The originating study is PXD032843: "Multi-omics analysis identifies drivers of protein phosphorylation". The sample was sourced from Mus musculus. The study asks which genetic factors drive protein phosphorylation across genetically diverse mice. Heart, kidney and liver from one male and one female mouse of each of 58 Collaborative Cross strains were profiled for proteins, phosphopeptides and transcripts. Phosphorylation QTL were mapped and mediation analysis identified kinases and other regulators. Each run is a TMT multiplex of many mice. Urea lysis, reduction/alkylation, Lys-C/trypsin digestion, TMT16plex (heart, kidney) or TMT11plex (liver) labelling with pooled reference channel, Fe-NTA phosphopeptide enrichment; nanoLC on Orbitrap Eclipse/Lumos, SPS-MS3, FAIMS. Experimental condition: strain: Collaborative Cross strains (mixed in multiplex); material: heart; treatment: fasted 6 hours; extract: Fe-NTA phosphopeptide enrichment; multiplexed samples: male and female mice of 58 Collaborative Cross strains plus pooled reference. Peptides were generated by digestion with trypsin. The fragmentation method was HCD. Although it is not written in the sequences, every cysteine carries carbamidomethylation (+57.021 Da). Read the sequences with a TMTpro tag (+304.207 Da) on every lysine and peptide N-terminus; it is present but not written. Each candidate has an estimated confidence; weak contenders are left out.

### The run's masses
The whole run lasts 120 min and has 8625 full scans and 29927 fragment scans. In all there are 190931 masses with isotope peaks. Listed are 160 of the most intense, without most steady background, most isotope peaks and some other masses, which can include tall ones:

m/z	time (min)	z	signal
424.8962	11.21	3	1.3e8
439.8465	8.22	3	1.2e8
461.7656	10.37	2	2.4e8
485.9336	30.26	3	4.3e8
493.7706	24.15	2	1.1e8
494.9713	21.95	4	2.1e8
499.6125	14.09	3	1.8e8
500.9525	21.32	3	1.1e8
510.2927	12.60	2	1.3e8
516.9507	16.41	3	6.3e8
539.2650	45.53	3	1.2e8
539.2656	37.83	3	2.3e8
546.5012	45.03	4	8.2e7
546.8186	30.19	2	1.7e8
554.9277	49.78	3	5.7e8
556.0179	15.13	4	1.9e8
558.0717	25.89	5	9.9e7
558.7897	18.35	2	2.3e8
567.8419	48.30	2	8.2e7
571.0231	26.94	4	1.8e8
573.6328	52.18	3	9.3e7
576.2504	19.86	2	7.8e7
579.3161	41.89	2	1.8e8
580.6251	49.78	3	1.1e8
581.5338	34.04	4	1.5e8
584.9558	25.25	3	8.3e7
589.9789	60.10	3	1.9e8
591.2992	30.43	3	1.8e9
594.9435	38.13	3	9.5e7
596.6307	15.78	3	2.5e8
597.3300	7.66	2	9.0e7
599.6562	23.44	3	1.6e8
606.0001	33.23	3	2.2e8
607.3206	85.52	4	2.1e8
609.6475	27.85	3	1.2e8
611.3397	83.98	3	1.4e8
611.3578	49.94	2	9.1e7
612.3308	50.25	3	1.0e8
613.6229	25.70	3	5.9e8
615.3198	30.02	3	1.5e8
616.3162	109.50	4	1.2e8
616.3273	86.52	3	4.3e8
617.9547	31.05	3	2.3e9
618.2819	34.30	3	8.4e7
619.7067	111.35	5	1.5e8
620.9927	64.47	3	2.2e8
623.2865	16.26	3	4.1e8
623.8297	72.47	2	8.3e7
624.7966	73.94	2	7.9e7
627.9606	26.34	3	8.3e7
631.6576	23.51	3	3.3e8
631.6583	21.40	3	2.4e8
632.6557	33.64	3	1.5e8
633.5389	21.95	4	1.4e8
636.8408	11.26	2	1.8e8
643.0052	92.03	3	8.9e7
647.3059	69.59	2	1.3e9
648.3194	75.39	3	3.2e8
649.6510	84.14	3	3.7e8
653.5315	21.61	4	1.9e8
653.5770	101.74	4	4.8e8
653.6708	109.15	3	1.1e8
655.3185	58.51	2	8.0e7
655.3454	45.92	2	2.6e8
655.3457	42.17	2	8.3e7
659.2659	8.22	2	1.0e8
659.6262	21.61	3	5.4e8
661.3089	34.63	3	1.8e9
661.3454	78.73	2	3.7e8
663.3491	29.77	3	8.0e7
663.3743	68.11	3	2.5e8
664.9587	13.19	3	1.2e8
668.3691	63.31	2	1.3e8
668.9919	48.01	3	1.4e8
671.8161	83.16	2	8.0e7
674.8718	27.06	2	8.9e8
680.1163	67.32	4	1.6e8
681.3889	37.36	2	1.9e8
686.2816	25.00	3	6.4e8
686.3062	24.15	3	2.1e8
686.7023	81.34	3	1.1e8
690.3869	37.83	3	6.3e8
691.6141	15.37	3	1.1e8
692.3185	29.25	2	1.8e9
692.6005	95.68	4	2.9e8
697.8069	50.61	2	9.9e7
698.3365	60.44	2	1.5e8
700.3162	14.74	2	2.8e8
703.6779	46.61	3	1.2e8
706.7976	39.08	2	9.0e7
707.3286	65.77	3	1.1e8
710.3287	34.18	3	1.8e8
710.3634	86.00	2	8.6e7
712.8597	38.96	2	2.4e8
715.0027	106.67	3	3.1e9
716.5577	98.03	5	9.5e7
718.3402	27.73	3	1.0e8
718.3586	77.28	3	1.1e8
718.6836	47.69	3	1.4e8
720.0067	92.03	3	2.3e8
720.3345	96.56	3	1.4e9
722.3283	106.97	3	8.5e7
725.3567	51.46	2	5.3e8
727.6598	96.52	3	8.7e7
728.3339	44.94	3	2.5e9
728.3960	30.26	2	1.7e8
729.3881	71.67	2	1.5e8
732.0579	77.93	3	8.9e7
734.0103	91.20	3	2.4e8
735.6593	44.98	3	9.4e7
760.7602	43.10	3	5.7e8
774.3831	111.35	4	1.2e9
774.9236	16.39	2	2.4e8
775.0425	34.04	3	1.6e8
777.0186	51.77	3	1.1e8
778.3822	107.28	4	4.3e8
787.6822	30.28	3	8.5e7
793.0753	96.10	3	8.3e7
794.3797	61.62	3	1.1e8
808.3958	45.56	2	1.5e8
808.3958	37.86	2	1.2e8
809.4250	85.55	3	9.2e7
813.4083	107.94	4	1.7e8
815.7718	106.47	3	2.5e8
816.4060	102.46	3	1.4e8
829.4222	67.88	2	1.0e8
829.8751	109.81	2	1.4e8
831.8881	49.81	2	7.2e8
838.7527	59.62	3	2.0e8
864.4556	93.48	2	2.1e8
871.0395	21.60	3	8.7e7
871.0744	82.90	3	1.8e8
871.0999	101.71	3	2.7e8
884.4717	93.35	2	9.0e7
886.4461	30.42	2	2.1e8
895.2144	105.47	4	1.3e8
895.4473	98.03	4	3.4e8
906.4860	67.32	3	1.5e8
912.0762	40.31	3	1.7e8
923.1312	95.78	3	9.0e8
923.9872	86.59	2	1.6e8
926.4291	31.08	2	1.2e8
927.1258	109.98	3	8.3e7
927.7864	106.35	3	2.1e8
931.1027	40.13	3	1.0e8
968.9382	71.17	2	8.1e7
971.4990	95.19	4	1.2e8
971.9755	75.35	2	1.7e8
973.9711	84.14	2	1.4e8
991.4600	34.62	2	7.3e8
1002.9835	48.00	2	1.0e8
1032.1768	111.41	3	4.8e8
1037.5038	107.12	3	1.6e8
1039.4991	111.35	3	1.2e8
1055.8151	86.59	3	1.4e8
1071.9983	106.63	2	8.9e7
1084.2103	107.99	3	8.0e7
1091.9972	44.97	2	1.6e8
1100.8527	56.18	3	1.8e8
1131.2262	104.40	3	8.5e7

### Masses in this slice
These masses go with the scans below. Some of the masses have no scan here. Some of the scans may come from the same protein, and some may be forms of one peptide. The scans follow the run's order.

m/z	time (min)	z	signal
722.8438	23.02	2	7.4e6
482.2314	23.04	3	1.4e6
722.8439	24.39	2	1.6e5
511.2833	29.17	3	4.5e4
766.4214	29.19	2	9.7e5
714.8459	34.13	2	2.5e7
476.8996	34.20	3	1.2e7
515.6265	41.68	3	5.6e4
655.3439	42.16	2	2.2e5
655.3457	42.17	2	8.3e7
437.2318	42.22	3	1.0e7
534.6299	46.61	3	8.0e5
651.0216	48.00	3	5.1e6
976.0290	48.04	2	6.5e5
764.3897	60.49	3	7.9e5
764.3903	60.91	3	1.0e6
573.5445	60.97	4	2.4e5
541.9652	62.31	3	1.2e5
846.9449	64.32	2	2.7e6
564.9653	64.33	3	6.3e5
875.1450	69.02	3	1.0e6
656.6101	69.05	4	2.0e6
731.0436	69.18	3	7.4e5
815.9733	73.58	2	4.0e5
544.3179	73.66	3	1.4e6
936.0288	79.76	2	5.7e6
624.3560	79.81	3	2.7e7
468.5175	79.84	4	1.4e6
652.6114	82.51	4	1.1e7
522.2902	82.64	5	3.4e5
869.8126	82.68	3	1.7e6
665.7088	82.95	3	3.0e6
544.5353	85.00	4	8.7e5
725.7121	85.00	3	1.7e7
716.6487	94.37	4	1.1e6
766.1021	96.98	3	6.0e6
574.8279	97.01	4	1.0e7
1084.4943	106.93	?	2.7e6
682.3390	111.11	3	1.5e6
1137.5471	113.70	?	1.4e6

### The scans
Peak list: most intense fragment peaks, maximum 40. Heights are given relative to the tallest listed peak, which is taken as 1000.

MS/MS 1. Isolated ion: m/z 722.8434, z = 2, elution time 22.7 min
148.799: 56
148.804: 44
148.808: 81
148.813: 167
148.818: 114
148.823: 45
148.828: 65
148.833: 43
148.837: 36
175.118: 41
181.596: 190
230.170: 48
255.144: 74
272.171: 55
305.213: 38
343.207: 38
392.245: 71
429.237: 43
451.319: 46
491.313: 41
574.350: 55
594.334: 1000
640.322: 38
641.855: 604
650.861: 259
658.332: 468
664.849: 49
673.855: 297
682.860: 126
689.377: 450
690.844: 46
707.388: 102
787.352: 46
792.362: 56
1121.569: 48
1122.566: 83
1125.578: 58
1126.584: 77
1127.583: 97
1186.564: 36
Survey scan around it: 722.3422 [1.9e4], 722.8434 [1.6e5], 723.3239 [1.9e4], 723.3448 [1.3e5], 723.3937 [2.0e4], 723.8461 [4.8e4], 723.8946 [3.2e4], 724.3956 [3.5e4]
Annotation: 175.118: y1; 272.171: y2; 343.207: y3; 658.332: y6; 392.245: b1; 491.313: b2; 787.352: b4; 255.144: y2-NH3; 594.334: y6-CH4SO; 574.350: b3-H3PO4; 689.377: b4-H3PO4; 673.855: parent-H3PO4^2; 690.844: parent-CH4SO^2; 305.213: cleaved tag
Best candidate: SVT(ph)DPAM(ox)APR, 0.99
From: Nascent polypeptide-associated complex subunit alpha, muscle-specific form (Naca, P70670)

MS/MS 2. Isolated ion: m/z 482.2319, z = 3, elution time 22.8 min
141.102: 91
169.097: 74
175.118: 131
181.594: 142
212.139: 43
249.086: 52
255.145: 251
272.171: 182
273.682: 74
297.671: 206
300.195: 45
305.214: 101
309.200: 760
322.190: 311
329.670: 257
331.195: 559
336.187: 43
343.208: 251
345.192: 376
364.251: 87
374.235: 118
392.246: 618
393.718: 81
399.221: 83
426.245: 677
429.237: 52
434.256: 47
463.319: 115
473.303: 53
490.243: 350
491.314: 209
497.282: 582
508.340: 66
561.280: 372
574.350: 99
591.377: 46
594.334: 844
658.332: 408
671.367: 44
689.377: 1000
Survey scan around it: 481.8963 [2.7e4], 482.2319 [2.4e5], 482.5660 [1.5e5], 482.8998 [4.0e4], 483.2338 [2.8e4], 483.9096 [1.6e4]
The same neutral mass as scan 1, at another charge and at about the same time. The peaks in common include that scan's b1, b2, y1, y2, y3 and y6.
Annotation: 175.118: y1; 272.171: y2; 343.208: y3; 490.243: y4; 561.280: y5; 658.332: y6; 329.670: y6^2; 392.246: b1; 491.314: b2; 255.145: y2-NH3; 426.245: y4-CH4SO; 497.282: y5-CH4SO; 594.334: y6-CH4SO; 297.671: y6-CH4SO^2; 473.303: b2-H2O; 574.350: b3-H3PO4; 689.377: b4-H3PO4; 364.251: a1; 463.319: a2; 141.102: int PA-CO; 169.097: int PA; 305.214: cleaved tag
Best candidate: SVT(ph)DPAM(ox)APR, 0.99
From: Nascent polypeptide-associated complex subunit alpha, muscle-specific form (Naca, P70670)

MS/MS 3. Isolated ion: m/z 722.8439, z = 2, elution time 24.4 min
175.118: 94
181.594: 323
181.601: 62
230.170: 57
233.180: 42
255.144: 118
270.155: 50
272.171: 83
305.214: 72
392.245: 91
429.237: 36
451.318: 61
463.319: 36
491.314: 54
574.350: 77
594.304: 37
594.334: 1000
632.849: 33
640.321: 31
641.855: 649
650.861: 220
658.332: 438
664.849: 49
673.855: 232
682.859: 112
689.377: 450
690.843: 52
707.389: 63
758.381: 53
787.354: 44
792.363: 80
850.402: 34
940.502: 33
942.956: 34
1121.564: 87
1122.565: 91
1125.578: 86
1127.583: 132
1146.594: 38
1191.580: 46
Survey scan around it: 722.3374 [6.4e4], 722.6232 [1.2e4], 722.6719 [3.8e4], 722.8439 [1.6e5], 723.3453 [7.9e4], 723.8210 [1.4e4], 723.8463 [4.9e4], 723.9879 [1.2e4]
The same neutral mass as scan 2, in a different charge state, but 2 min later. Recurring here: that scan's b1, b2, y1, y2 and y6.
Annotation: 175.118: y1; 272.171: y2; 658.332: y6; 392.245: b1; 491.314: b2; 787.354: b4; 255.144: y2-NH3; 594.334: y6-CH4SO; 574.350: b3-H3PO4; 689.377: b4-H3PO4; 463.319: a2; 673.855: parent-H3PO4^2; 690.843: parent-CH4SO^2; 305.214: cleaved tag
Best candidate: SVT(ph)DPAM(ox)APR, 0.99
From: Nascent polypeptide-associated complex subunit alpha, muscle-specific form (Naca, P70670)

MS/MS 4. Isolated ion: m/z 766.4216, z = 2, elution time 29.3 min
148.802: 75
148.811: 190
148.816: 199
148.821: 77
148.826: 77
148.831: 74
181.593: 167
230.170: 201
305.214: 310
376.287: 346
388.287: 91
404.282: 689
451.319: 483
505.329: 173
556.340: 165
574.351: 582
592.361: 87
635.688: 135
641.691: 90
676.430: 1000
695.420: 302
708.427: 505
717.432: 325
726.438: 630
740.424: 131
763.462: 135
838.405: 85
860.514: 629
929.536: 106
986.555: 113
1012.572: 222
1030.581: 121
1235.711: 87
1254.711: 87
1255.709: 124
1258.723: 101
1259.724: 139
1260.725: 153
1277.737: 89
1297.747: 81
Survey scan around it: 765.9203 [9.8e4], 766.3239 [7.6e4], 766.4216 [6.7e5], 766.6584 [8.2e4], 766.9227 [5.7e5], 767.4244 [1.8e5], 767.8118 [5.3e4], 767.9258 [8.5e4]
Annotation: 451.319: y1; 676.430: y3; 763.462: y4; 860.514: y5; 404.282: b1; 505.329: b2; 929.536: y6-H3PO4; 1030.581: y7-H3PO4; 574.351: b3-H3PO4; 838.405: b5-H2O; 376.287: a1; 717.432: parent-H3PO4^2; 305.214: cleaved tag
Best candidate: VTS(ph)PSPQK, 0.99
From: Nascent polypeptide-associated complex subunit alpha, muscle-specific form (Naca, P70670)

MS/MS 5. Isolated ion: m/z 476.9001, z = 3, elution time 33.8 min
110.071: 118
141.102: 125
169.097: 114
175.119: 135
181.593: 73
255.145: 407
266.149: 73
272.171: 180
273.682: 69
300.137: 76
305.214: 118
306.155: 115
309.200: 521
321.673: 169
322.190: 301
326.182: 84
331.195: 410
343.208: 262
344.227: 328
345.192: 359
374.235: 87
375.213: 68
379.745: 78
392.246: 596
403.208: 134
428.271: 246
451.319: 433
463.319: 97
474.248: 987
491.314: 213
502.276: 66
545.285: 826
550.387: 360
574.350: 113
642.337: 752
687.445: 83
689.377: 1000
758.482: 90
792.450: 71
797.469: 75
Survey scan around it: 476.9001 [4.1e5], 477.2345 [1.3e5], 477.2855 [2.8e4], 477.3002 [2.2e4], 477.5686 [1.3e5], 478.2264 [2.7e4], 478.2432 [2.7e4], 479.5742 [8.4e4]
Against scan 1, the neutral mass is about 15.99 Da lighter. Recurring here: that scan's b1, b2, y1, y2 and y3. Shifted by that mass: that scan's y6 to 642.337.
Annotation: 175.119: y1; 272.171: y2; 343.208: y3; 474.248: y4; 545.285: y5; 642.337: y6; 321.673: y6^2; 392.246: b1; 491.314: b2; 255.145: y2-NH3; 326.182: y3-NH3; 574.350: b3-H3PO4; 689.377: b4-H3PO4; 463.319: a2; 141.102: int PA-CO; 169.097: int PA; 300.137: int PAM; 305.214: cleaved tag
Best candidate: SVT(ph)DPAMAPR, 0.99
From: Nascent polypeptide-associated complex subunit alpha, muscle-specific form (Naca, P70670)

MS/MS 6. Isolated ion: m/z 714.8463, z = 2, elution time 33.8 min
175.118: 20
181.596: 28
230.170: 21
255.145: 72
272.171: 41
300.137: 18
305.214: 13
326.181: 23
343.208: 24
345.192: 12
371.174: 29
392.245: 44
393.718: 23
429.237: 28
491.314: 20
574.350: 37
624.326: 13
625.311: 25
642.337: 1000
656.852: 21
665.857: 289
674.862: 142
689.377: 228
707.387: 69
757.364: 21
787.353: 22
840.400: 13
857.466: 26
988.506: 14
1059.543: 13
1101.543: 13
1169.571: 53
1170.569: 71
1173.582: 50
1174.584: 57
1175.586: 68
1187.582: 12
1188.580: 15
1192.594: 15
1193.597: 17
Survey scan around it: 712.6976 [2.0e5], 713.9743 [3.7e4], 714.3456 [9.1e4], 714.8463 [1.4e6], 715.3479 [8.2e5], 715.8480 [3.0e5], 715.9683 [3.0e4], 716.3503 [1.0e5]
Same neutral mass as scan 5, at another charge and at about the same time. Recurring here: scan 5's b1, b2, y1, y2, y3 and y6.
Annotation: 175.118: y1; 272.171: y2; 343.208: y3; 642.337: y6; 757.364: y7; 392.245: b1; 491.314: b2; 787.353: b4; 255.145: y2-NH3; 326.181: y3-NH3; 625.311: y6-NH3; 840.400: y8-H3PO4; 574.350: b3-H3PO4; 689.377: b4-H3PO4; 857.466: b6-H3PO4; 988.506: b7-H3PO4; 1059.543: b8-H3PO4; 665.857: parent-H3PO4^2; 300.137: int PAM; 371.174: int PAMA; 305.214: cleaved tag
Best candidate: SVT(ph)DPAMAPR, 0.99
From: Nascent polypeptide-associated complex subunit alpha, muscle-specific form (Naca, P70670)

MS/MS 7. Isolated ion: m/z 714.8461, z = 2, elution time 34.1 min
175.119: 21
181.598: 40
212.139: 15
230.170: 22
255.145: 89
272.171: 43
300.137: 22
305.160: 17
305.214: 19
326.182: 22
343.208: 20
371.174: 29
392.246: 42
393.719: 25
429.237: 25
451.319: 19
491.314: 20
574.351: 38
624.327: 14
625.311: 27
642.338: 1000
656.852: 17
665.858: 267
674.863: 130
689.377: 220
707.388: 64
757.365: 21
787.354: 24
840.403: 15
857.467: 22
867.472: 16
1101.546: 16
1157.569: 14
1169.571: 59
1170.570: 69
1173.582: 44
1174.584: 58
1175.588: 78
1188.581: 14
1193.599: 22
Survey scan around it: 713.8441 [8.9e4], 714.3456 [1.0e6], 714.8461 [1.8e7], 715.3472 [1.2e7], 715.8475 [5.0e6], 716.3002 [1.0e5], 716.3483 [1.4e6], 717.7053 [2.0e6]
The same precursor as scan 6 and at about the same time. Recurring here: that scan's b1, b2, b4, y1, y2, y3, y6 and y7.
Annotation: 175.119: y1; 272.171: y2; 343.208: y3; 642.338: y6; 757.365: y7; 392.246: b1; 491.314: b2; 787.354: b4; 255.145: y2-NH3; 326.182: y3-NH3; 625.311: y6-NH3; 840.403: y8-H3PO4; 574.351: b3-H3PO4; 689.377: b4-H3PO4; 857.467: b6-H3PO4; 665.858: parent-H3PO4^2; 300.137: int PAM; 371.174: int PAMA; 305.214: cleaved tag
Best candidate: SVT(ph)DPAMAPR, 0.99
From: Nascent polypeptide-associated complex subunit alpha, muscle-specific form (Naca, P70670)

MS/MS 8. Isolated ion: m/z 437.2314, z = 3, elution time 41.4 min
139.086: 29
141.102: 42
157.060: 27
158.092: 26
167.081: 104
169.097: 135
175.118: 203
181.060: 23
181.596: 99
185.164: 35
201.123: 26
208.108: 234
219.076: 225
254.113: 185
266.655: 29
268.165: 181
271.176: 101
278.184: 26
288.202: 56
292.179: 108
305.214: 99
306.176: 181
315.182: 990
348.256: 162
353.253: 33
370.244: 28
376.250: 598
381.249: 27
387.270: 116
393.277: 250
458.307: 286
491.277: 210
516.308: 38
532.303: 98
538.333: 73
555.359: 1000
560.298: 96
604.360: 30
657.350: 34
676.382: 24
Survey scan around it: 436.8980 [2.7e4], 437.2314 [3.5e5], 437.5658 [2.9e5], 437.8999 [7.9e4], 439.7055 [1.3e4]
Annotation: 175.118: y1; 288.202: y2; 387.270: y3; 458.307: y4; 555.359: y5; 278.184: y5^2; 376.250: b1; 491.277: b2; 158.092: y1-NH3; 271.176: y2-NH3; 370.244: y3-NH3; 538.333: y5-NH3; 560.298: b3-H3PO4; 657.350: b4-H3PO4; 348.256: a1; 141.102: int PA-CO; 169.097: int PA; 268.165: int PAV; 381.249: int PAVI; 305.214: cleaved tag
Best candidate: ADS(ph)PPAVIR, 0.99
From: Nascent polypeptide-associated complex subunit alpha, muscle-specific form (Naca, P70670)

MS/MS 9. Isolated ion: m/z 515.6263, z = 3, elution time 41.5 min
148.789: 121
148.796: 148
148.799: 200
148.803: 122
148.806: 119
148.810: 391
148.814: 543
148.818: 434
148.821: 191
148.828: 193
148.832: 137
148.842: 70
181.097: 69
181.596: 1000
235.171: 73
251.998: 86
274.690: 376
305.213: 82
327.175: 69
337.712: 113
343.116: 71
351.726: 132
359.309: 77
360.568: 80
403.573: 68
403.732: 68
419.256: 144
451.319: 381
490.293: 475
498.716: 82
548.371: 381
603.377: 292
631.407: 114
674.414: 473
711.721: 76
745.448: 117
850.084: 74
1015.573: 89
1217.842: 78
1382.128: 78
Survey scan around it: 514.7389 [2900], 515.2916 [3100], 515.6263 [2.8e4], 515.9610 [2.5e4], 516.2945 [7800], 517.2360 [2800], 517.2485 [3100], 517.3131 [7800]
Annotation: 451.319: y1; 548.371: y2; 274.690: y2^2; 419.256: b1; 490.293: b2; 603.377: b3; 674.414: b4; 745.448: b5; 631.407: y3-H3PO4; 351.726: y4-H3PO4^2; 305.213: cleaved tag
Best candidate: NALAAAT(ph)PK, 0.99
From: Nascent polypeptide-associated complex subunit alpha, muscle-specific form (Naca, P70670)

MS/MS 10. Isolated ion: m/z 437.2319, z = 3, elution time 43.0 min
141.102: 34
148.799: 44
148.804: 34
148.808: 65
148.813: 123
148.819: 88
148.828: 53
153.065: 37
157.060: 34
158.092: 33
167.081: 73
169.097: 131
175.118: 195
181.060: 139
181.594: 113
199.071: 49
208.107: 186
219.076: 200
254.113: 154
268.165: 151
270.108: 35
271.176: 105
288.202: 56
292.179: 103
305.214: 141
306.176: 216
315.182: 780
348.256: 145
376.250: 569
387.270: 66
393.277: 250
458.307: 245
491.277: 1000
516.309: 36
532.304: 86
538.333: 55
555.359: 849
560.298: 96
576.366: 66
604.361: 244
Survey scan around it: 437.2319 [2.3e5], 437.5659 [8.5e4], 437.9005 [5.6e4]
Same precursor as scan 8, but 2 min later. The peaks in common include that scan's b1, b2, y1, y2, y3, y4 and y5.
Annotation: 175.118: y1; 288.202: y2; 387.270: y3; 458.307: y4; 555.359: y5; 376.250: b1; 491.277: b2; 158.092: y1-NH3; 271.176: y2-NH3; 538.333: y5-NH3; 560.298: b3-H3PO4; 348.256: a1; 141.102: int PA-CO; 169.097: int PA; 268.165: int PAV; 305.214: cleaved tag
Best candidate: ADS(ph)PPAVIR, 0.99
From: Nascent polypeptide-associated complex subunit alpha, muscle-specific form (Naca, P70670)

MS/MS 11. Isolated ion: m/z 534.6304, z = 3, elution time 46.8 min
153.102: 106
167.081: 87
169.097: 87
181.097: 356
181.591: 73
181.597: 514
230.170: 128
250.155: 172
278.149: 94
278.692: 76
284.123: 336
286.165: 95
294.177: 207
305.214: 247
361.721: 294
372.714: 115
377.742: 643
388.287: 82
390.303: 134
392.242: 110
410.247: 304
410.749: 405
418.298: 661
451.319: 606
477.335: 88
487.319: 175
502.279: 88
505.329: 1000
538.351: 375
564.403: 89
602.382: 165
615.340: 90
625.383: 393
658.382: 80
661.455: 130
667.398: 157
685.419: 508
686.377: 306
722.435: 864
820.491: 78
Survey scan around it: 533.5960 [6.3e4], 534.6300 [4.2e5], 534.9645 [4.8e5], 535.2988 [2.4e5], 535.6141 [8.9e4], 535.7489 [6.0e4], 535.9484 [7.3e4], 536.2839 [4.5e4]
Annotation: 451.319: y1; 538.351: y2; 625.383: y3; 722.435: y4; 361.721: y4^2; 410.247: y5^2; 418.298: b1; 505.329: b2; 602.382: b3; 487.319: b2-H2O; 685.419: b4-H3PO4; 390.303: a1; 477.335: a2; 305.214: cleaved tag
Best candidate: LSPT(ph)PPSSK, 0.99
From: Nascent polypeptide-associated complex subunit alpha, muscle-specific form (Naca, P70670)

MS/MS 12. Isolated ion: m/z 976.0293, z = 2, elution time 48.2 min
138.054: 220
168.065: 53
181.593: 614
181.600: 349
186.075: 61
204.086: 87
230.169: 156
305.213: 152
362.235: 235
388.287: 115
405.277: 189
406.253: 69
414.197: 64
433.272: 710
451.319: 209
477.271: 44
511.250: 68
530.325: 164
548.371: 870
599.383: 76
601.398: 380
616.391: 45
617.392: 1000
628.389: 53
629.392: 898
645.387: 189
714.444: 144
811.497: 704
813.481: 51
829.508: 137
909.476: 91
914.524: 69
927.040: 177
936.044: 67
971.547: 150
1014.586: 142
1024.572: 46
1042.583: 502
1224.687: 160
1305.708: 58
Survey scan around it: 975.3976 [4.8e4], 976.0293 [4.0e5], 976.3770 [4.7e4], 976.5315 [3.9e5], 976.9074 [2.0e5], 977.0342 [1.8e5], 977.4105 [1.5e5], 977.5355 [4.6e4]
Annotation: 451.319: y1; 548.371: y2; 909.476: y5; 362.235: b1; 433.272: b2; 530.325: b3; 629.392: b4; 813.481: b6; 914.524: b7; 971.547: b8; 1042.583: b9; 617.392: y3-H3PO4; 714.444: y4-H3PO4; 811.497: y5-H3PO4; 1224.687: y10-H3PO4; 1024.572: b9-H2O; 1305.708: b12-H3PO4; 405.277: a2; 601.398: a4; 1014.586: a9; 927.040: parent-H3PO4^2; 414.197: int PSTGA; 511.250: int PSTGAP; 305.213: cleaved tag
Best candidate: GAPVPSTGAPPS(ph)PK, 0.99
From: Nascent polypeptide-associated complex subunit alpha, muscle-specific form (Naca, P70670)

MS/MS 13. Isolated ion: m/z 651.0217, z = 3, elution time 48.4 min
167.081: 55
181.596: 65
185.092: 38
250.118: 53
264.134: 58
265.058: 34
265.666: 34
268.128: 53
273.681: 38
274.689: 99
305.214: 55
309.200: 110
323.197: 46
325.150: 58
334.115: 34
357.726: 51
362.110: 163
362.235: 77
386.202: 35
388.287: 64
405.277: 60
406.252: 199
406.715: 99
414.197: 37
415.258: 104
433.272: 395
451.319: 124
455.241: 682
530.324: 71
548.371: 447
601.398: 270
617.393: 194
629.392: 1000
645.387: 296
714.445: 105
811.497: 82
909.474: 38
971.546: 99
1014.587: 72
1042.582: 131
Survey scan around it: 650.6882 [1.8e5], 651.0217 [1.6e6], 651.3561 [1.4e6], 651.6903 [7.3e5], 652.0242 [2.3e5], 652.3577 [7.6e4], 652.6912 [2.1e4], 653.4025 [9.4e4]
Same neutral mass as scan 12, in a different charge state and at about the same time. Recurring here: that scan's b2, b3, b4, b8, b9, y1, y2 and y5.
Annotation: 451.319: y1; 548.371: y2; 274.689: y2^2; 406.715: y4^2; 909.474: y5; 455.241: y5^2; 362.235: b1; 433.272: b2; 530.324: b3; 629.392: b4; 971.546: b8; 1042.582: b9; 617.393: y3-H3PO4; 309.200: y3-H3PO4^2; 714.445: y4-H3PO4; 357.726: y4-H3PO4^2; 811.497: y5-H3PO4; 406.252: y5-H3PO4^2; 415.258: b2-H2O; 405.277: a2; 601.398: a4; 1014.587: a9; 167.081: int PS-H2O; 185.092: int PS; 265.058: int PS(ph); 362.110: int PPS(ph); 414.197: int PSTGA; 305.214: cleaved tag
Best candidate: GAPVPSTGAPPS(ph)PK, 0.99
From: Nascent polypeptide-associated complex subunit alpha, muscle-specific form (Naca, P70670)

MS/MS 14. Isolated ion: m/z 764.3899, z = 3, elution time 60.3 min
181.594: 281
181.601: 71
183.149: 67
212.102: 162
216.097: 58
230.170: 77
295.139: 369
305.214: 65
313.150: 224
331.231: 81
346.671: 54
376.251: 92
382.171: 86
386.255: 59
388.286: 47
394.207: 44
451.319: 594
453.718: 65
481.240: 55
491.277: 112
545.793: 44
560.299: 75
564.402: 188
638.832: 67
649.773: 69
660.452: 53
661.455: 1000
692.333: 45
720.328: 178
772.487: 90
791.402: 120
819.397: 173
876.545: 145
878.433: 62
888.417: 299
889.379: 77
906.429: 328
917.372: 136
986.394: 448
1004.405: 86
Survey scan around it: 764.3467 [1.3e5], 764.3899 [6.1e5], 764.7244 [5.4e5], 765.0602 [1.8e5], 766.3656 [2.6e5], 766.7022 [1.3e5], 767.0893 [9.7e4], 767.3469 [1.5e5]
Annotation: 451.319: y1; 564.402: y2; 661.455: y3; 331.231: y3^2; 876.545: y5; 376.251: b1; 491.277: b2; 917.372: b5; 1004.405: b6; 772.487: y4-NH3; 560.299: b3-H3PO4; 720.328: b4-H3PO4; 819.397: b5-H3PO4; 906.429: b6-H3PO4; 986.394: b6-H2O; 889.379: a5; 212.102: int PN; 216.097: int NT; 295.139: int PNT-H2O; 313.150: int PNT; 305.214: cleaved tag
Best candidate: ADS(ph)CVSPNTVSQPLK, 0.99
From: Nascent polypeptide-associated complex subunit alpha, muscle-specific form (Naca, P70670)

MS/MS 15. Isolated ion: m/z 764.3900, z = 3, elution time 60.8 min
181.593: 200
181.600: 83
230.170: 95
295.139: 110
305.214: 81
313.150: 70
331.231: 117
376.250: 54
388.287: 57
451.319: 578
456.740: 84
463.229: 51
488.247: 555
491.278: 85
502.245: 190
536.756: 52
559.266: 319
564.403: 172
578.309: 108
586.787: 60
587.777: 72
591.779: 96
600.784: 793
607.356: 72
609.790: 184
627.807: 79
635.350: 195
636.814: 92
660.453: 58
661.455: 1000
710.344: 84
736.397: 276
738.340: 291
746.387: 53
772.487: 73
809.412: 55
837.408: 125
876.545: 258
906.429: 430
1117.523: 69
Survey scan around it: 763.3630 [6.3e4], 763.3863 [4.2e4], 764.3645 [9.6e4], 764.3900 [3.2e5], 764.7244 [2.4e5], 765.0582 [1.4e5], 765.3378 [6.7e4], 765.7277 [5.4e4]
The same precursor as scan 14 and at about the same time. A modification may sit on another residue here, which would move the fragments between the two sites. Recurring here: that scan's b1, b2, y1, y2, y3, y3^2 and y5.
Annotation: 451.319: y1; 564.403: y2; 661.455: y3; 331.231: y3^2; 876.545: y5; 376.250: b1; 491.278: b2; 578.309: b3; 738.340: b4; 837.408: b5; 772.487: y4-NH3; 906.429: b6-H3PO4; 1117.523: b8-H3PO4; 710.344: a4; 809.412: a5; 295.139: int PNT-H2O; 313.150: int PNT; 305.214: cleaved tag
Best candidate: ADSCVS(ph)PNTVSQPLK, 0.99
From: Nascent polypeptide-associated complex subunit alpha, muscle-specific form (Naca, P70670)

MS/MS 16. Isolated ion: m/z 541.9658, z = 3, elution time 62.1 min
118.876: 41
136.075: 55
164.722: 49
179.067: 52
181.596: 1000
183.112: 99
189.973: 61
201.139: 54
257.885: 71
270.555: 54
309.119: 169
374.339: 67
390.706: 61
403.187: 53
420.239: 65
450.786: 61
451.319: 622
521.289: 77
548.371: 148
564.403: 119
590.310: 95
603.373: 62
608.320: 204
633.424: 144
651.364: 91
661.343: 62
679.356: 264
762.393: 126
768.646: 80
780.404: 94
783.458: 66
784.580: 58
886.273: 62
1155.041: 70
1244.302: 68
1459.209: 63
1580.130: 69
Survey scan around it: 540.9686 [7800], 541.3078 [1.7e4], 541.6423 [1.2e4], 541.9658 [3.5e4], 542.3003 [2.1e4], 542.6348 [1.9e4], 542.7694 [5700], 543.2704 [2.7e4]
Annotation: 451.319: y1; 564.403: y2; 420.239: b1; 521.289: b2; 608.320: b3; 679.356: b4; 780.404: b5; 633.424: y3-H3PO4; 590.310: b3-H2O; 661.343: b4-H2O; 762.393: b5-H2O; 651.364: a4
Best candidate: DTSATLS(ph)LK, 0.99
From: Nascent polypeptide-associated complex subunit alpha, muscle-specific form (Naca, P70670)

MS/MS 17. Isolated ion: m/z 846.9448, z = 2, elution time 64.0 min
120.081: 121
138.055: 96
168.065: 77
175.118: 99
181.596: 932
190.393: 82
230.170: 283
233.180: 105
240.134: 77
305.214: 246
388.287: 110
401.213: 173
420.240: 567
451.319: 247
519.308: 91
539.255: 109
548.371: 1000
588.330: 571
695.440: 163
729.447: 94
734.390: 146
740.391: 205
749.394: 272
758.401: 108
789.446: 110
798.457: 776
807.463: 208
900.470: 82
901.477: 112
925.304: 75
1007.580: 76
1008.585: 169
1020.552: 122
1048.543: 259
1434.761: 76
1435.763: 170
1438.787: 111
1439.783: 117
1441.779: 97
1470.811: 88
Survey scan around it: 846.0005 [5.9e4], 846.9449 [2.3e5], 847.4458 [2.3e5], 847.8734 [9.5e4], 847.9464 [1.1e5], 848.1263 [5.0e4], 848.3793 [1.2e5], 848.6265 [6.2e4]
Annotation: 451.319: y1; 548.371: y2; 695.440: y3; 1007.580: y6; 420.240: b1; 519.308: b2; 588.330: b3-H3PO4; 900.470: b6-H3PO4; 120.081: Imm-F; 305.214: cleaved tag
Best candidate: DVS(ph)PSQFPK, 0.99
From: Nascent polypeptide-associated complex subunit alpha, muscle-specific form (Naca, P70670)

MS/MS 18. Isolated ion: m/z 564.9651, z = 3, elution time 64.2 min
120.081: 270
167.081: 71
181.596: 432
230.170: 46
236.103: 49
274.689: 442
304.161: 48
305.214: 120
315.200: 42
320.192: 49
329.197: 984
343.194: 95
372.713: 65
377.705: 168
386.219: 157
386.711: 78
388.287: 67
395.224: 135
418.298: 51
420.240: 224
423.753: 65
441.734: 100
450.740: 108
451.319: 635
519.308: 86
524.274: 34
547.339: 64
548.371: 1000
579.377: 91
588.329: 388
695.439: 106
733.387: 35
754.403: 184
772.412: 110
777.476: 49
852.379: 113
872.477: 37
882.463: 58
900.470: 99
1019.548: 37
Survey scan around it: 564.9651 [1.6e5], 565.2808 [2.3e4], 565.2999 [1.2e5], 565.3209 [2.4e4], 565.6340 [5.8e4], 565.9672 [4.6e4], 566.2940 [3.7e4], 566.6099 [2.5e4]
The same neutral mass as scan 17, at another charge and at about the same time. Shared peaks include scan 17's b1, b2, y1, y2 and y3.
Annotation: 451.319: y1; 548.371: y2; 274.689: y2^2; 695.439: y3; 420.240: b1; 519.308: b2; 588.329: b3-H3PO4; 772.412: b5-H3PO4; 852.379: b5-H2O; 900.470: b6-H3PO4; 120.081: Imm-F; 305.214: cleaved tag
Best candidate: DVS(ph)PSQFPK, 0.99
From: Nascent polypeptide-associated complex subunit alpha, muscle-specific form (Naca, P70670)

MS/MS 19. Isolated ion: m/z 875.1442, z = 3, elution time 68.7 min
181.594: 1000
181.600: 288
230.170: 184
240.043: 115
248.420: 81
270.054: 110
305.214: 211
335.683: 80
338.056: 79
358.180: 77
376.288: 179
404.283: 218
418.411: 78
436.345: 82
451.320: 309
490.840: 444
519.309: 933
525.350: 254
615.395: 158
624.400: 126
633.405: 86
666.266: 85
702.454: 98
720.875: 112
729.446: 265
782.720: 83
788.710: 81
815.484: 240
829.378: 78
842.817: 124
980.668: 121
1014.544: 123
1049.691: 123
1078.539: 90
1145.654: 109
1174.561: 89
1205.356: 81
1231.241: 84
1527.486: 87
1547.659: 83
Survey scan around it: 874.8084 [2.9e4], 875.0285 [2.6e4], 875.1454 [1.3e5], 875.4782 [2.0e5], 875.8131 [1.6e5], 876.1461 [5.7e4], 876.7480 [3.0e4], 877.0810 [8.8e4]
Annotation: 451.320: y1; 980.668: y3; 490.840: y3^2; 404.283: b1; 519.309: b2; 729.446: b4; 1078.539: b7; 1049.691: y4-H3PO4; 525.350: y4-H3PO4^2; 624.400: y6-H3PO4^2; 1014.544: b7-CH4SO; 376.288: a1; 358.180: int PIM(ox); 305.214: cleaved tag
Best candidate: VDPIM(ox)SDVTPTS(ph)PKK, 0.99
From: Nascent polypeptide-associated complex subunit alpha, muscle-specific form (Naca, P70670)

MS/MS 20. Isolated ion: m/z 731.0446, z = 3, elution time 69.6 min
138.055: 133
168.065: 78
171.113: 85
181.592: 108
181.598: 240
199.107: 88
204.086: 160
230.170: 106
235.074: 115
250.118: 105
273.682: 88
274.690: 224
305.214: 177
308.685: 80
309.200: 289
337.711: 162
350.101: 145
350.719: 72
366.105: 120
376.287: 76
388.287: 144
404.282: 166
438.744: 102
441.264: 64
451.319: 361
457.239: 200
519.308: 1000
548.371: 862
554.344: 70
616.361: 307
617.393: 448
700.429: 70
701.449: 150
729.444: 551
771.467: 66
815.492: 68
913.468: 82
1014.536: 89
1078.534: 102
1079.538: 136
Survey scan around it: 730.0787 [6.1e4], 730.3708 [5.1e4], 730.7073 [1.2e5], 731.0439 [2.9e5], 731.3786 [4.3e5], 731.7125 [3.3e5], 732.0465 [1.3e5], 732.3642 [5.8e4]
Against scan 19, the neutral mass is about 432.30 Da lighter. Shared peaks include that scan's b1, b2, b4, b7 and y1. Moved by the same mass, divided by the ion's charge: scan 19's y3 to 548.371 (y2 here), y3^2 to 274.690 (y2^2 here).
Annotation: 451.319: y1; 548.371: y2; 274.690: y2^2; 913.468: y5; 457.239: y5^2; 404.282: b1; 519.308: b2; 616.361: b3; 729.444: b4; 1078.534: b7; 617.393: y3-H3PO4; 309.200: y3-H3PO4^2; 815.492: y5-H3PO4; 1014.536: b7-CH4SO; 376.287: a1; 701.449: a4; 171.113: int TP-CO; 199.107: int TP; 235.074: int M(ox)S; 350.101: int M(ox)SD; 366.105: int PTS(ph); 305.214: cleaved tag; 1079.538: b7 13C
Best candidate: VDPIM(ox)SDVTPTS(ph)PK, 0.99
From: Nascent polypeptide-associated complex subunit alpha, muscle-specific form (Naca, P70670)

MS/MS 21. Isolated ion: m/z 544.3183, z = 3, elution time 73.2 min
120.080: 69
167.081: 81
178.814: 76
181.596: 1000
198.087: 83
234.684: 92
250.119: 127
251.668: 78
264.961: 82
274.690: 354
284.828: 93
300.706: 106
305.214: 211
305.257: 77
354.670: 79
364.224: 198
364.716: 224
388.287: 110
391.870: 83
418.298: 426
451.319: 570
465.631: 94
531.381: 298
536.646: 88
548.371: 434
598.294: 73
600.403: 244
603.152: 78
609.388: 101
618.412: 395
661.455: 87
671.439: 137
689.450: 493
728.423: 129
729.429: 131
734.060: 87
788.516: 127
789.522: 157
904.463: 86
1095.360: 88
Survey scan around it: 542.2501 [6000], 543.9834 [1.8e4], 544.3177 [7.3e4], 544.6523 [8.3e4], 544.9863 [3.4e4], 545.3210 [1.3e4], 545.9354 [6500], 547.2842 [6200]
Annotation: 451.319: y1; 548.371: y2; 274.690: y2^2; 418.298: b1; 531.381: b2; 618.412: b3; 689.450: b4; 788.516: b5; 600.403: b3-H2O; 671.439: b4-H2O; 661.455: a4; 305.214: cleaved tag
Best candidate: LISAVQS(ph)PK, 0.99
From: Nascent polypeptide-associated complex subunit alpha, muscle-specific form (Naca, P70670)

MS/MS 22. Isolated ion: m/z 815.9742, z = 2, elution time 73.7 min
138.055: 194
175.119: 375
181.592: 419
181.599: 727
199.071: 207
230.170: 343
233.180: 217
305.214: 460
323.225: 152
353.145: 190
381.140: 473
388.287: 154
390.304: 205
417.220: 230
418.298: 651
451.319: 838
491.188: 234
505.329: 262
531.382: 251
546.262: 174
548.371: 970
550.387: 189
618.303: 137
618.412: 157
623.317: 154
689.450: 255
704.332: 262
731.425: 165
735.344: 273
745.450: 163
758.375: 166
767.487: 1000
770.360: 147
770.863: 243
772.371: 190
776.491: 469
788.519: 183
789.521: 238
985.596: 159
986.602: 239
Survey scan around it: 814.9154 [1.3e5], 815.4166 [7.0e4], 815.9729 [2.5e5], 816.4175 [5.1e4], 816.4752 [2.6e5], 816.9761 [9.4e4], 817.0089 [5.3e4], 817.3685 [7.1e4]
Same neutral mass as scan 21, at another charge. The peaks in common include that scan's b1, b2, b3, b4, b5, y1 and y2.
Annotation: 451.319: y1; 548.371: y2; 418.298: b1; 531.382: b2; 618.412: b3; 689.450: b4; 788.519: b5; 745.450: y4-H3PO4; 985.596: b7-H3PO4; 390.304: a1; 305.214: cleaved tag
Best candidate: LISAVQS(ph)PK, 0.99
From: Nascent polypeptide-associated complex subunit alpha, muscle-specific form (Naca, P70670)

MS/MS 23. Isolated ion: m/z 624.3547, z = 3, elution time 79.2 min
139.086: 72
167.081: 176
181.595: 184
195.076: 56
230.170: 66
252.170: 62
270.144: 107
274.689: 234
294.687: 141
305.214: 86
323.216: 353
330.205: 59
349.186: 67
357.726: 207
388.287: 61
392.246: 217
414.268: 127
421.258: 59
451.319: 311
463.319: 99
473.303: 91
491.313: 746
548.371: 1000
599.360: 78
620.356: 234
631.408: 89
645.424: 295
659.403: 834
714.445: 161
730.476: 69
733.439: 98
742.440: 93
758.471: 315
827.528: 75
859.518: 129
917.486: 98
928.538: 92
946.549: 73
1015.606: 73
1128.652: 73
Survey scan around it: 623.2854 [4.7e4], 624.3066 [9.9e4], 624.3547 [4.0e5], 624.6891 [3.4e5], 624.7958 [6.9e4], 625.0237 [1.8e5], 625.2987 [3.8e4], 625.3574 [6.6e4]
Annotation: 451.319: y1; 548.371: y2; 274.689: y2^2; 645.424: y3; 323.216: y3^2; 392.246: b1; 491.313: b2; 659.403: b4; 758.471: b5; 859.518: b6; 946.549: b7; 714.445: y4-H3PO4; 357.726: y4-H3PO4^2; 827.528: y5-H3PO4; 414.268: y5-H3PO4^2; 1015.606: y7-H3PO4; 473.303: b2-H2O; 928.538: b7-H2O; 1128.652: b9-H3PO4; 463.319: a2; 631.408: a4; 730.476: a5; 305.214: cleaved tag
Best candidate: SVPAVTSLS(ph)PPK, 0.99
From: Nascent polypeptide-associated complex subunit alpha, muscle-specific form (Naca, P70670)

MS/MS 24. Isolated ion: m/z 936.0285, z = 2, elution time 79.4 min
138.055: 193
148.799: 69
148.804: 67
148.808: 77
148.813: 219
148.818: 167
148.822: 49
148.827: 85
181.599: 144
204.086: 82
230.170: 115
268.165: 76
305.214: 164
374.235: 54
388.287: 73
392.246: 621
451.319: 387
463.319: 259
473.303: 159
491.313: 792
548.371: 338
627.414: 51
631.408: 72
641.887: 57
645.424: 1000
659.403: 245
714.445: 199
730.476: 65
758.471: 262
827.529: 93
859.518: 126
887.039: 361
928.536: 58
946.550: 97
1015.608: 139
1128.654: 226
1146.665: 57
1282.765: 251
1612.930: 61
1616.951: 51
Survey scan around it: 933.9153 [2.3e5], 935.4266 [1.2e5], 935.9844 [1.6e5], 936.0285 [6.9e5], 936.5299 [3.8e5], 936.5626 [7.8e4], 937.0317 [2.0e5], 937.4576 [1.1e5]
Same neutral mass as scan 23, in a different charge state and at about the same time. The peaks in common include that scan's b2, b4, b5, b6, b7, y1, y2 and y3.
Annotation: 451.319: y1; 548.371: y2; 645.424: y3; 392.246: b1; 491.313: b2; 659.403: b4; 758.471: b5; 859.518: b6; 946.550: b7; 627.414: y3-H2O; 714.445: y4-H3PO4; 827.529: y5-H3PO4; 1015.608: y7-H3PO4; 1282.765: y10-H3PO4; 641.887: y10-H3PO4^2; 473.303: b2-H2O; 928.536: b7-H2O; 1128.654: b9-H3PO4; 463.319: a2; 631.408: a4; 730.476: a5; 887.039: parent-H3PO4^2; 268.165: int VPA; 305.214: cleaved tag
Best candidate: SVPAVTSLS(ph)PPK, 0.99
From: Nascent polypeptide-associated complex subunit alpha, muscle-specific form (Naca, P70670)

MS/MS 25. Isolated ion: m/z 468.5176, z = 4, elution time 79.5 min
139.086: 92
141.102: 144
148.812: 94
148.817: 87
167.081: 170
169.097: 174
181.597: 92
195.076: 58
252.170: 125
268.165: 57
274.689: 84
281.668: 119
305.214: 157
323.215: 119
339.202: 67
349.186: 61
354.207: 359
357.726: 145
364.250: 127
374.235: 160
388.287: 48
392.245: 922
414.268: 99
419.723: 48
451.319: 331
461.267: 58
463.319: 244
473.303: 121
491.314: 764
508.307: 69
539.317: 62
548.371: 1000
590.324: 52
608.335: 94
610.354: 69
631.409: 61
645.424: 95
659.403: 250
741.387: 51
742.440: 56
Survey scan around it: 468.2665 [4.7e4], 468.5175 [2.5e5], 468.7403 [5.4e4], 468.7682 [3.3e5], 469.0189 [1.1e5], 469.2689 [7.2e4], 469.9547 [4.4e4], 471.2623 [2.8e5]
The same neutral mass as scan 23, at another charge and at about the same time. The peaks in common include that scan's b1, b2, b4, y1, y2, y2^2, y3 and y3^2.
Annotation: 451.319: y1; 548.371: y2; 274.689: y2^2; 645.424: y3; 323.215: y3^2; 392.245: b1; 491.314: b2; 659.403: b4; 357.726: y4-H3PO4^2; 414.268: y5-H3PO4^2; 508.307: y7-H3PO4^2; 473.303: b2-H2O; 364.250: a1; 463.319: a2; 631.409: a4; 141.102: int PA-CO; 169.097: int PA; 268.165: int VPA; 305.214: cleaved tag
Best candidate: SVPAVTSLS(ph)PPK, 0.98
From: Nascent polypeptide-associated complex subunit alpha, muscle-specific form (Naca, P70670)

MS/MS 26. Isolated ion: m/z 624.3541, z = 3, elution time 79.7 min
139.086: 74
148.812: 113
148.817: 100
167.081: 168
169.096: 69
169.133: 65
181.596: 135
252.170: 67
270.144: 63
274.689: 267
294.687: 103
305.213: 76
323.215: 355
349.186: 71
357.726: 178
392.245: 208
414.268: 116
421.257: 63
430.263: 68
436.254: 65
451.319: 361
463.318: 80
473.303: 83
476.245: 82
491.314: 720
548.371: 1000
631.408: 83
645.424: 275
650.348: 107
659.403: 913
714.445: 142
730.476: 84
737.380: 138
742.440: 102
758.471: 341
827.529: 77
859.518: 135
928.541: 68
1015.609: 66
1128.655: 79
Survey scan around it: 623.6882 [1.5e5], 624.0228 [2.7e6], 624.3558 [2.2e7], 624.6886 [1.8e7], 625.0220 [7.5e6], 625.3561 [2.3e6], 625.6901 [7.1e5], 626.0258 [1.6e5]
Same neutral mass as scan 25, in a different charge state and at about the same time. Shared peaks include scan 25's b1, b2, b4, y1, y2, y2^2, y3 and y3^2.
Annotation: 451.319: y1; 548.371: y2; 274.689: y2^2; 645.424: y3; 323.215: y3^2; 392.245: b1; 491.314: b2; 659.403: b4; 758.471: b5; 859.518: b6; 714.445: y4-H3PO4; 357.726: y4-H3PO4^2; 827.529: y5-H3PO4; 414.268: y5-H3PO4^2; 1015.609: y7-H3PO4; 473.303: b2-H2O; 928.541: b7-H2O; 1128.655: b9-H3PO4; 463.318: a2; 631.408: a4; 730.476: a5; 169.096: int PA; 305.213: cleaved tag
Best candidate: SVPAVTSLS(ph)PPK, 0.99
From: Nascent polypeptide-associated complex subunit alpha, muscle-specific form (Naca, P70670)

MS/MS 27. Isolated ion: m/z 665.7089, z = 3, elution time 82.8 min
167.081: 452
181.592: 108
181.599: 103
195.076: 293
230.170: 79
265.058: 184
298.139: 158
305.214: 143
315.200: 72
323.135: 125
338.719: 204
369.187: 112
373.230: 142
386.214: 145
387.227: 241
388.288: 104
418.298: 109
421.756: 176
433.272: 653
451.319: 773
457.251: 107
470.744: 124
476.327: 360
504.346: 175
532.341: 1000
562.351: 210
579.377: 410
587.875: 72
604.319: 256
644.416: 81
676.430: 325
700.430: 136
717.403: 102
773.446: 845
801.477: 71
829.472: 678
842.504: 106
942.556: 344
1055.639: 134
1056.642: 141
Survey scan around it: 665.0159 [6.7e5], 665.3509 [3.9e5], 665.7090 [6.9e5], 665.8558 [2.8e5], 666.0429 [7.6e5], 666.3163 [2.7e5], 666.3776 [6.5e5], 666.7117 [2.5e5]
Annotation: 451.319: y1; 579.377: y2; 676.430: y3; 338.719: y3^2; 470.744: y5^2; 433.272: b1; 532.341: b2; 700.430: b4; 829.472: b5; 942.556: b6; 1055.639: b7; 562.351: y2-NH3; 373.230: y4-H3PO4^2; 842.504: y5-H3PO4; 421.756: y5-H3PO4^2; 504.346: a2; 801.477: a5; 265.058: int PS(ph); 298.139: int PAE; 305.214: cleaved tag; 1056.642: b7 13C
Best candidate: QVPAEILPS(ph)PQK, 0.99
From: Nascent polypeptide-associated complex subunit alpha, muscle-specific form (Naca, P70670)

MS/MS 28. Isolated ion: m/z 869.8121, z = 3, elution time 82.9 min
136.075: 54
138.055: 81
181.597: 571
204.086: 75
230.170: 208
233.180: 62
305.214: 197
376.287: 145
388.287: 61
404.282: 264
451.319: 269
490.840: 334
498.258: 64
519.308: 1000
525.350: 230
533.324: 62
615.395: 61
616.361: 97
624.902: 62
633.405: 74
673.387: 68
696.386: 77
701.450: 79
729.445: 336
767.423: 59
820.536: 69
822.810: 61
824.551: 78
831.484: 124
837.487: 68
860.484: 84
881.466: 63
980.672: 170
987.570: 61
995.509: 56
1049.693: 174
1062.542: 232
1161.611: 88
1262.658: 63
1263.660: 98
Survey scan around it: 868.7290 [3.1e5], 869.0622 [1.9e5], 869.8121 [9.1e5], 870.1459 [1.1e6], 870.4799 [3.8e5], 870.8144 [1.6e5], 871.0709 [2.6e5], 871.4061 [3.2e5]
Against scan 19, the neutral mass is about 16.00 Da lighter. Recurring here: that scan's b1, b2, b4, y1, y3 and y3^2. Shifted by that mass: scan 19's b7 to 1062.542.
Annotation: 451.319: y1; 980.672: y3; 490.840: y3^2; 673.387: y6^2; 404.282: b1; 519.308: b2; 616.361: b3; 729.445: b4; 860.484: b5; 1062.542: b7; 1161.611: b8; 1262.658: b9; 1049.693: y4-H3PO4; 525.350: y4-H3PO4^2; 376.287: a1; 701.450: a4; 305.214: cleaved tag
Best candidate: VDPIMSDVTPTS(ph)PKK, 0.99
From: Nascent polypeptide-associated complex subunit alpha, muscle-specific form (Naca, P70670)

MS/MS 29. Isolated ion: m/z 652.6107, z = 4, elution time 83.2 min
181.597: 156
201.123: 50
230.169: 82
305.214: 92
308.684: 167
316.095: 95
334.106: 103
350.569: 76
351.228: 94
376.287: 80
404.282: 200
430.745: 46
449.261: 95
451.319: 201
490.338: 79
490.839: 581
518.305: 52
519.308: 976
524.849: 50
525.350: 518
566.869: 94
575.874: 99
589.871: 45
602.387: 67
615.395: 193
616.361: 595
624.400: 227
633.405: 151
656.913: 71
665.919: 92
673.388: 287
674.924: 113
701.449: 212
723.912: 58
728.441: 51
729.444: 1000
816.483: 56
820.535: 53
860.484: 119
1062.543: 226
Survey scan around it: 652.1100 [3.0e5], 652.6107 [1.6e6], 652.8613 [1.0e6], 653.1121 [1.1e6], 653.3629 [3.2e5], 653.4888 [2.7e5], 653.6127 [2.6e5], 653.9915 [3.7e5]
Same neutral mass as scan 28, in a different charge state and at about the same time. Recurring here: scan 28's b2, b3, b4, b5, b7, y1, y3^2 and y6^2.
Annotation: 451.319: y1; 490.839: y3^2; 673.388: y6^2; 449.261: y6^3; 723.912: y7^2; 404.282: b1; 519.308: b2; 616.361: b3; 729.444: b4; 860.484: b5; 1062.543: b7; 525.350: y4-H3PO4^2; 575.874: y5-H3PO4^2; 624.400: y6-H3PO4^2; 674.924: y7-H3PO4^2; 376.287: a1; 701.449: a4; 201.123: int VT; 316.095: int MSD-H2O; 334.106: int MSD; 305.214: cleaved tag
Best candidate: VDPIMSDVTPTS(ph)PKK, 0.98
From: Nascent polypeptide-associated complex subunit alpha, muscle-specific form (Naca, P70670)

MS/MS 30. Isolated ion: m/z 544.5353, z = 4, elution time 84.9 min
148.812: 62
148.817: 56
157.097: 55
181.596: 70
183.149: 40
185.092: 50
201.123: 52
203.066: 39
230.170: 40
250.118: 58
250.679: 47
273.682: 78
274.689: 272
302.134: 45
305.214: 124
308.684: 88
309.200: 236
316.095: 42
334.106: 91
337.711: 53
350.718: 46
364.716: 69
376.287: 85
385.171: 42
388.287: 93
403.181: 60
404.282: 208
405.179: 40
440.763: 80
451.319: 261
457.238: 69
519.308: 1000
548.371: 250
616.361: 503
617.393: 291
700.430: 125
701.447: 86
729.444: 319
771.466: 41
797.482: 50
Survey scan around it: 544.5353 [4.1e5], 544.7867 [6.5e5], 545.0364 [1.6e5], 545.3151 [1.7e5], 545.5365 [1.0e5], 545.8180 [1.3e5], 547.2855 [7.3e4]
Relative to scan 20, this peptide measures about 16.00 Da lighter. Shared peaks include scan 20's b1, b2, b3, b4, y1, y2, y2^2 and y5^2.
Annotation: 451.319: y1; 548.371: y2; 274.689: y2^2; 457.238: y5^2; 404.282: b1; 519.308: b2; 616.361: b3; 729.444: b4; 617.393: y3-H3PO4; 309.200: y3-H3PO4^2; 376.287: a1; 701.447: a4; 201.123: int VT; 203.066: int SD; 302.134: int SDV; 316.095: int MSD-H2O; 334.106: int MSD; 403.181: int SDVT; 305.214: cleaved tag
Best candidate: VDPIMSDVTPTS(ph)PK, 0.98
From: Nascent polypeptide-associated complex subunit alpha, muscle-specific form (Naca, P70670)

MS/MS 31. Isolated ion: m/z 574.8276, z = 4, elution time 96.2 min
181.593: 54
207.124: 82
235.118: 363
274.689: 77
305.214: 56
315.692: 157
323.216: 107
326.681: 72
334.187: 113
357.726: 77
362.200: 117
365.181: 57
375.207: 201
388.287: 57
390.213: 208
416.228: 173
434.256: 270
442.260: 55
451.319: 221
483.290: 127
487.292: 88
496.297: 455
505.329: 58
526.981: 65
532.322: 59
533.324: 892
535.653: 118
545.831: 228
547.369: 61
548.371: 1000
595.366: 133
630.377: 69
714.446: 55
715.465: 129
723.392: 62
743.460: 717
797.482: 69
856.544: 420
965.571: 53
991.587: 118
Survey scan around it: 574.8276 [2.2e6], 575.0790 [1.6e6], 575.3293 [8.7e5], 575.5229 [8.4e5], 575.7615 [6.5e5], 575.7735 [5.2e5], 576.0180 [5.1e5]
Annotation: 451.319: y1; 548.371: y2; 274.689: y2^2; 323.216: y3^2; 434.256: b1; 533.324: b2; 630.377: b3; 743.460: b4; 856.544: b5; 545.831: b7^2; 595.366: b8^2; 714.446: y4-H3PO4; 357.726: y4-H3PO4^2; 505.329: a2; 715.465: a4; 207.124: int PH-CO; 235.118: int PH; 334.187: int PHV; 305.214: cleaved tag
Best candidate: EVPLLPHVPPTS(ph)PPK, 0.98
From: Nascent polypeptide-associated complex subunit alpha, muscle-specific form (Naca, P70670)

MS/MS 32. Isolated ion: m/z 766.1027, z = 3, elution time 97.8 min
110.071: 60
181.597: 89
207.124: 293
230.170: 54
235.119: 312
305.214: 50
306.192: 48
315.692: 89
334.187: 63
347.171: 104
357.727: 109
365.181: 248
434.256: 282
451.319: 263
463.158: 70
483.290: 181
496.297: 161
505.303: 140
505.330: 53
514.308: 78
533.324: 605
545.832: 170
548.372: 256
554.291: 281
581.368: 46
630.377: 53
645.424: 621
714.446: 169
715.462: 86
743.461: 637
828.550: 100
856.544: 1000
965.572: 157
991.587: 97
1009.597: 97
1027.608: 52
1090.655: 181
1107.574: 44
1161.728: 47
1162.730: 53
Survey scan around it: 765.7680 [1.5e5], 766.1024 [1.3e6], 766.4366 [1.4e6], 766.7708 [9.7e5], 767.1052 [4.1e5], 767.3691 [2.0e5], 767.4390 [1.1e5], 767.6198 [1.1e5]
Same neutral mass as scan 31, in a different charge state, but 2 min later. Shared peaks include that scan's b1, b2, b3, b4, b5, b7^2, y1 and y2.
Annotation: 451.319: y1; 548.372: y2; 645.424: y3; 1107.574: y7; 554.291: y7^2; 434.256: b1; 533.324: b2; 630.377: b3; 743.461: b4; 856.544: b5; 1090.655: b7; 545.832: b7^2; 714.446: y4-H3PO4; 357.727: y4-H3PO4^2; 1009.597: y7-H3PO4; 505.303: y7-H3PO4^2; 505.330: a2; 715.462: a4; 828.550: a5; 207.124: int PH-CO; 235.119: int PH; 334.187: int PHV; 463.158: int PPTS(ph); 110.071: Imm-H; 305.214: cleaved tag
Best candidate: EVPLLPHVPPTS(ph)PPK, 0.99
From: Nascent polypeptide-associated complex subunit alpha, muscle-specific form (Naca, P70670)

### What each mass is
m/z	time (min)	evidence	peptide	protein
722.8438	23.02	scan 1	SVT(ph)DPAM(ox)APR	Naca
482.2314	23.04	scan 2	SVT(ph)DPAM(ox)APR	Naca
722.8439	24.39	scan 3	SVT(ph)DPAM(ox)APR	Naca
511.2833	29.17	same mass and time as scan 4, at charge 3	VTS(ph)PSPQK	Naca
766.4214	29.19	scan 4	VTS(ph)PSPQK	Naca
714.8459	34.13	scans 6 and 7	SVT(ph)DPAMAPR	Naca
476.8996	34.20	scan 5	SVT(ph)DPAMAPR	Naca
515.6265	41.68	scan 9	NALAAAT(ph)PK	Naca
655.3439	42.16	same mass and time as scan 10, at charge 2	ADS(ph)PPAVIR	Naca
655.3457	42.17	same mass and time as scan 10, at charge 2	ADS(ph)PPAVIR	Naca
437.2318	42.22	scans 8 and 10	ADS(ph)PPAVIR	Naca
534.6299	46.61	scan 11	LSPT(ph)PPSSK	Naca
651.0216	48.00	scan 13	GAPVPSTGAPPS(ph)PK	Naca
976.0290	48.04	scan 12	GAPVPSTGAPPS(ph)PK	Naca
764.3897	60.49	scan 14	ADS(ph)CVSPNTVSQPLK	Naca
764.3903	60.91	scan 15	ADSCVS(ph)PNTVSQPLK	Naca
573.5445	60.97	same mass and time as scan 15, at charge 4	ADSCVS(ph)PNTVSQPLK	Naca
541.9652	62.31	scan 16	DTSATLS(ph)LK	Naca
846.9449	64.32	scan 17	DVS(ph)PSQFPK	Naca
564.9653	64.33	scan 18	DVS(ph)PSQFPK	Naca
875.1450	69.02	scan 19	VDPIM(ox)SDVTPTS(ph)PKK	Naca
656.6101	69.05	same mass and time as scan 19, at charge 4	VDPIM(ox)SDVTPTS(ph)PKK	Naca
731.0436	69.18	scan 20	VDPIM(ox)SDVTPTS(ph)PK	Naca
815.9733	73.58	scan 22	LISAVQS(ph)PK	Naca
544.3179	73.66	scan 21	LISAVQS(ph)PK	Naca
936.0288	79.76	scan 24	SVPAVTSLS(ph)PPK	Naca
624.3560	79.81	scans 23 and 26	SVPAVTSLS(ph)PPK	Naca
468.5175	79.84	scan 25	SVPAVTSLS(ph)PPK	Naca
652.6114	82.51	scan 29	VDPIMSDVTPTS(ph)PKK	Naca
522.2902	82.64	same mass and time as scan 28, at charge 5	VDPIMSDVTPTS(ph)PKK	Naca
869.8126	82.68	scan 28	VDPIMSDVTPTS(ph)PKK	Naca
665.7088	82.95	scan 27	QVPAEILPS(ph)PQK	Naca
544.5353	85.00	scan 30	VDPIMSDVTPTS(ph)PK	Naca
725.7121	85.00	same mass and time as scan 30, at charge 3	VDPIMSDVTPTS(ph)PK	Naca
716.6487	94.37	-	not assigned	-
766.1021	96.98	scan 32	EVPLLPHVPPTS(ph)PPK	Naca
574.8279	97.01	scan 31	EVPLLPHVPPTS(ph)PPK	Naca
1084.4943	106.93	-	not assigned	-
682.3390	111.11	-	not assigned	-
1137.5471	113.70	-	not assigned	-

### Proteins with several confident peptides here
- Scans 1, 2, 3, 4, 5, 6, 7, 8, 9, 10, 11, 12, 13, 14, 15, 16, 17, 18, 19, 20, 21, 22, 23, 24, 25, 26, 27, 28, 29, 30, 31 and 32: 15 peptides of Nascent polypeptide-associated complex subunit alpha, muscle-specific form (Naca, P70670). These scans cover residues 563-586, 588-597, 745-767, 782-793, 802-825, 834-854, 876-884, 894-901 and 927-950 of its 2187 residues.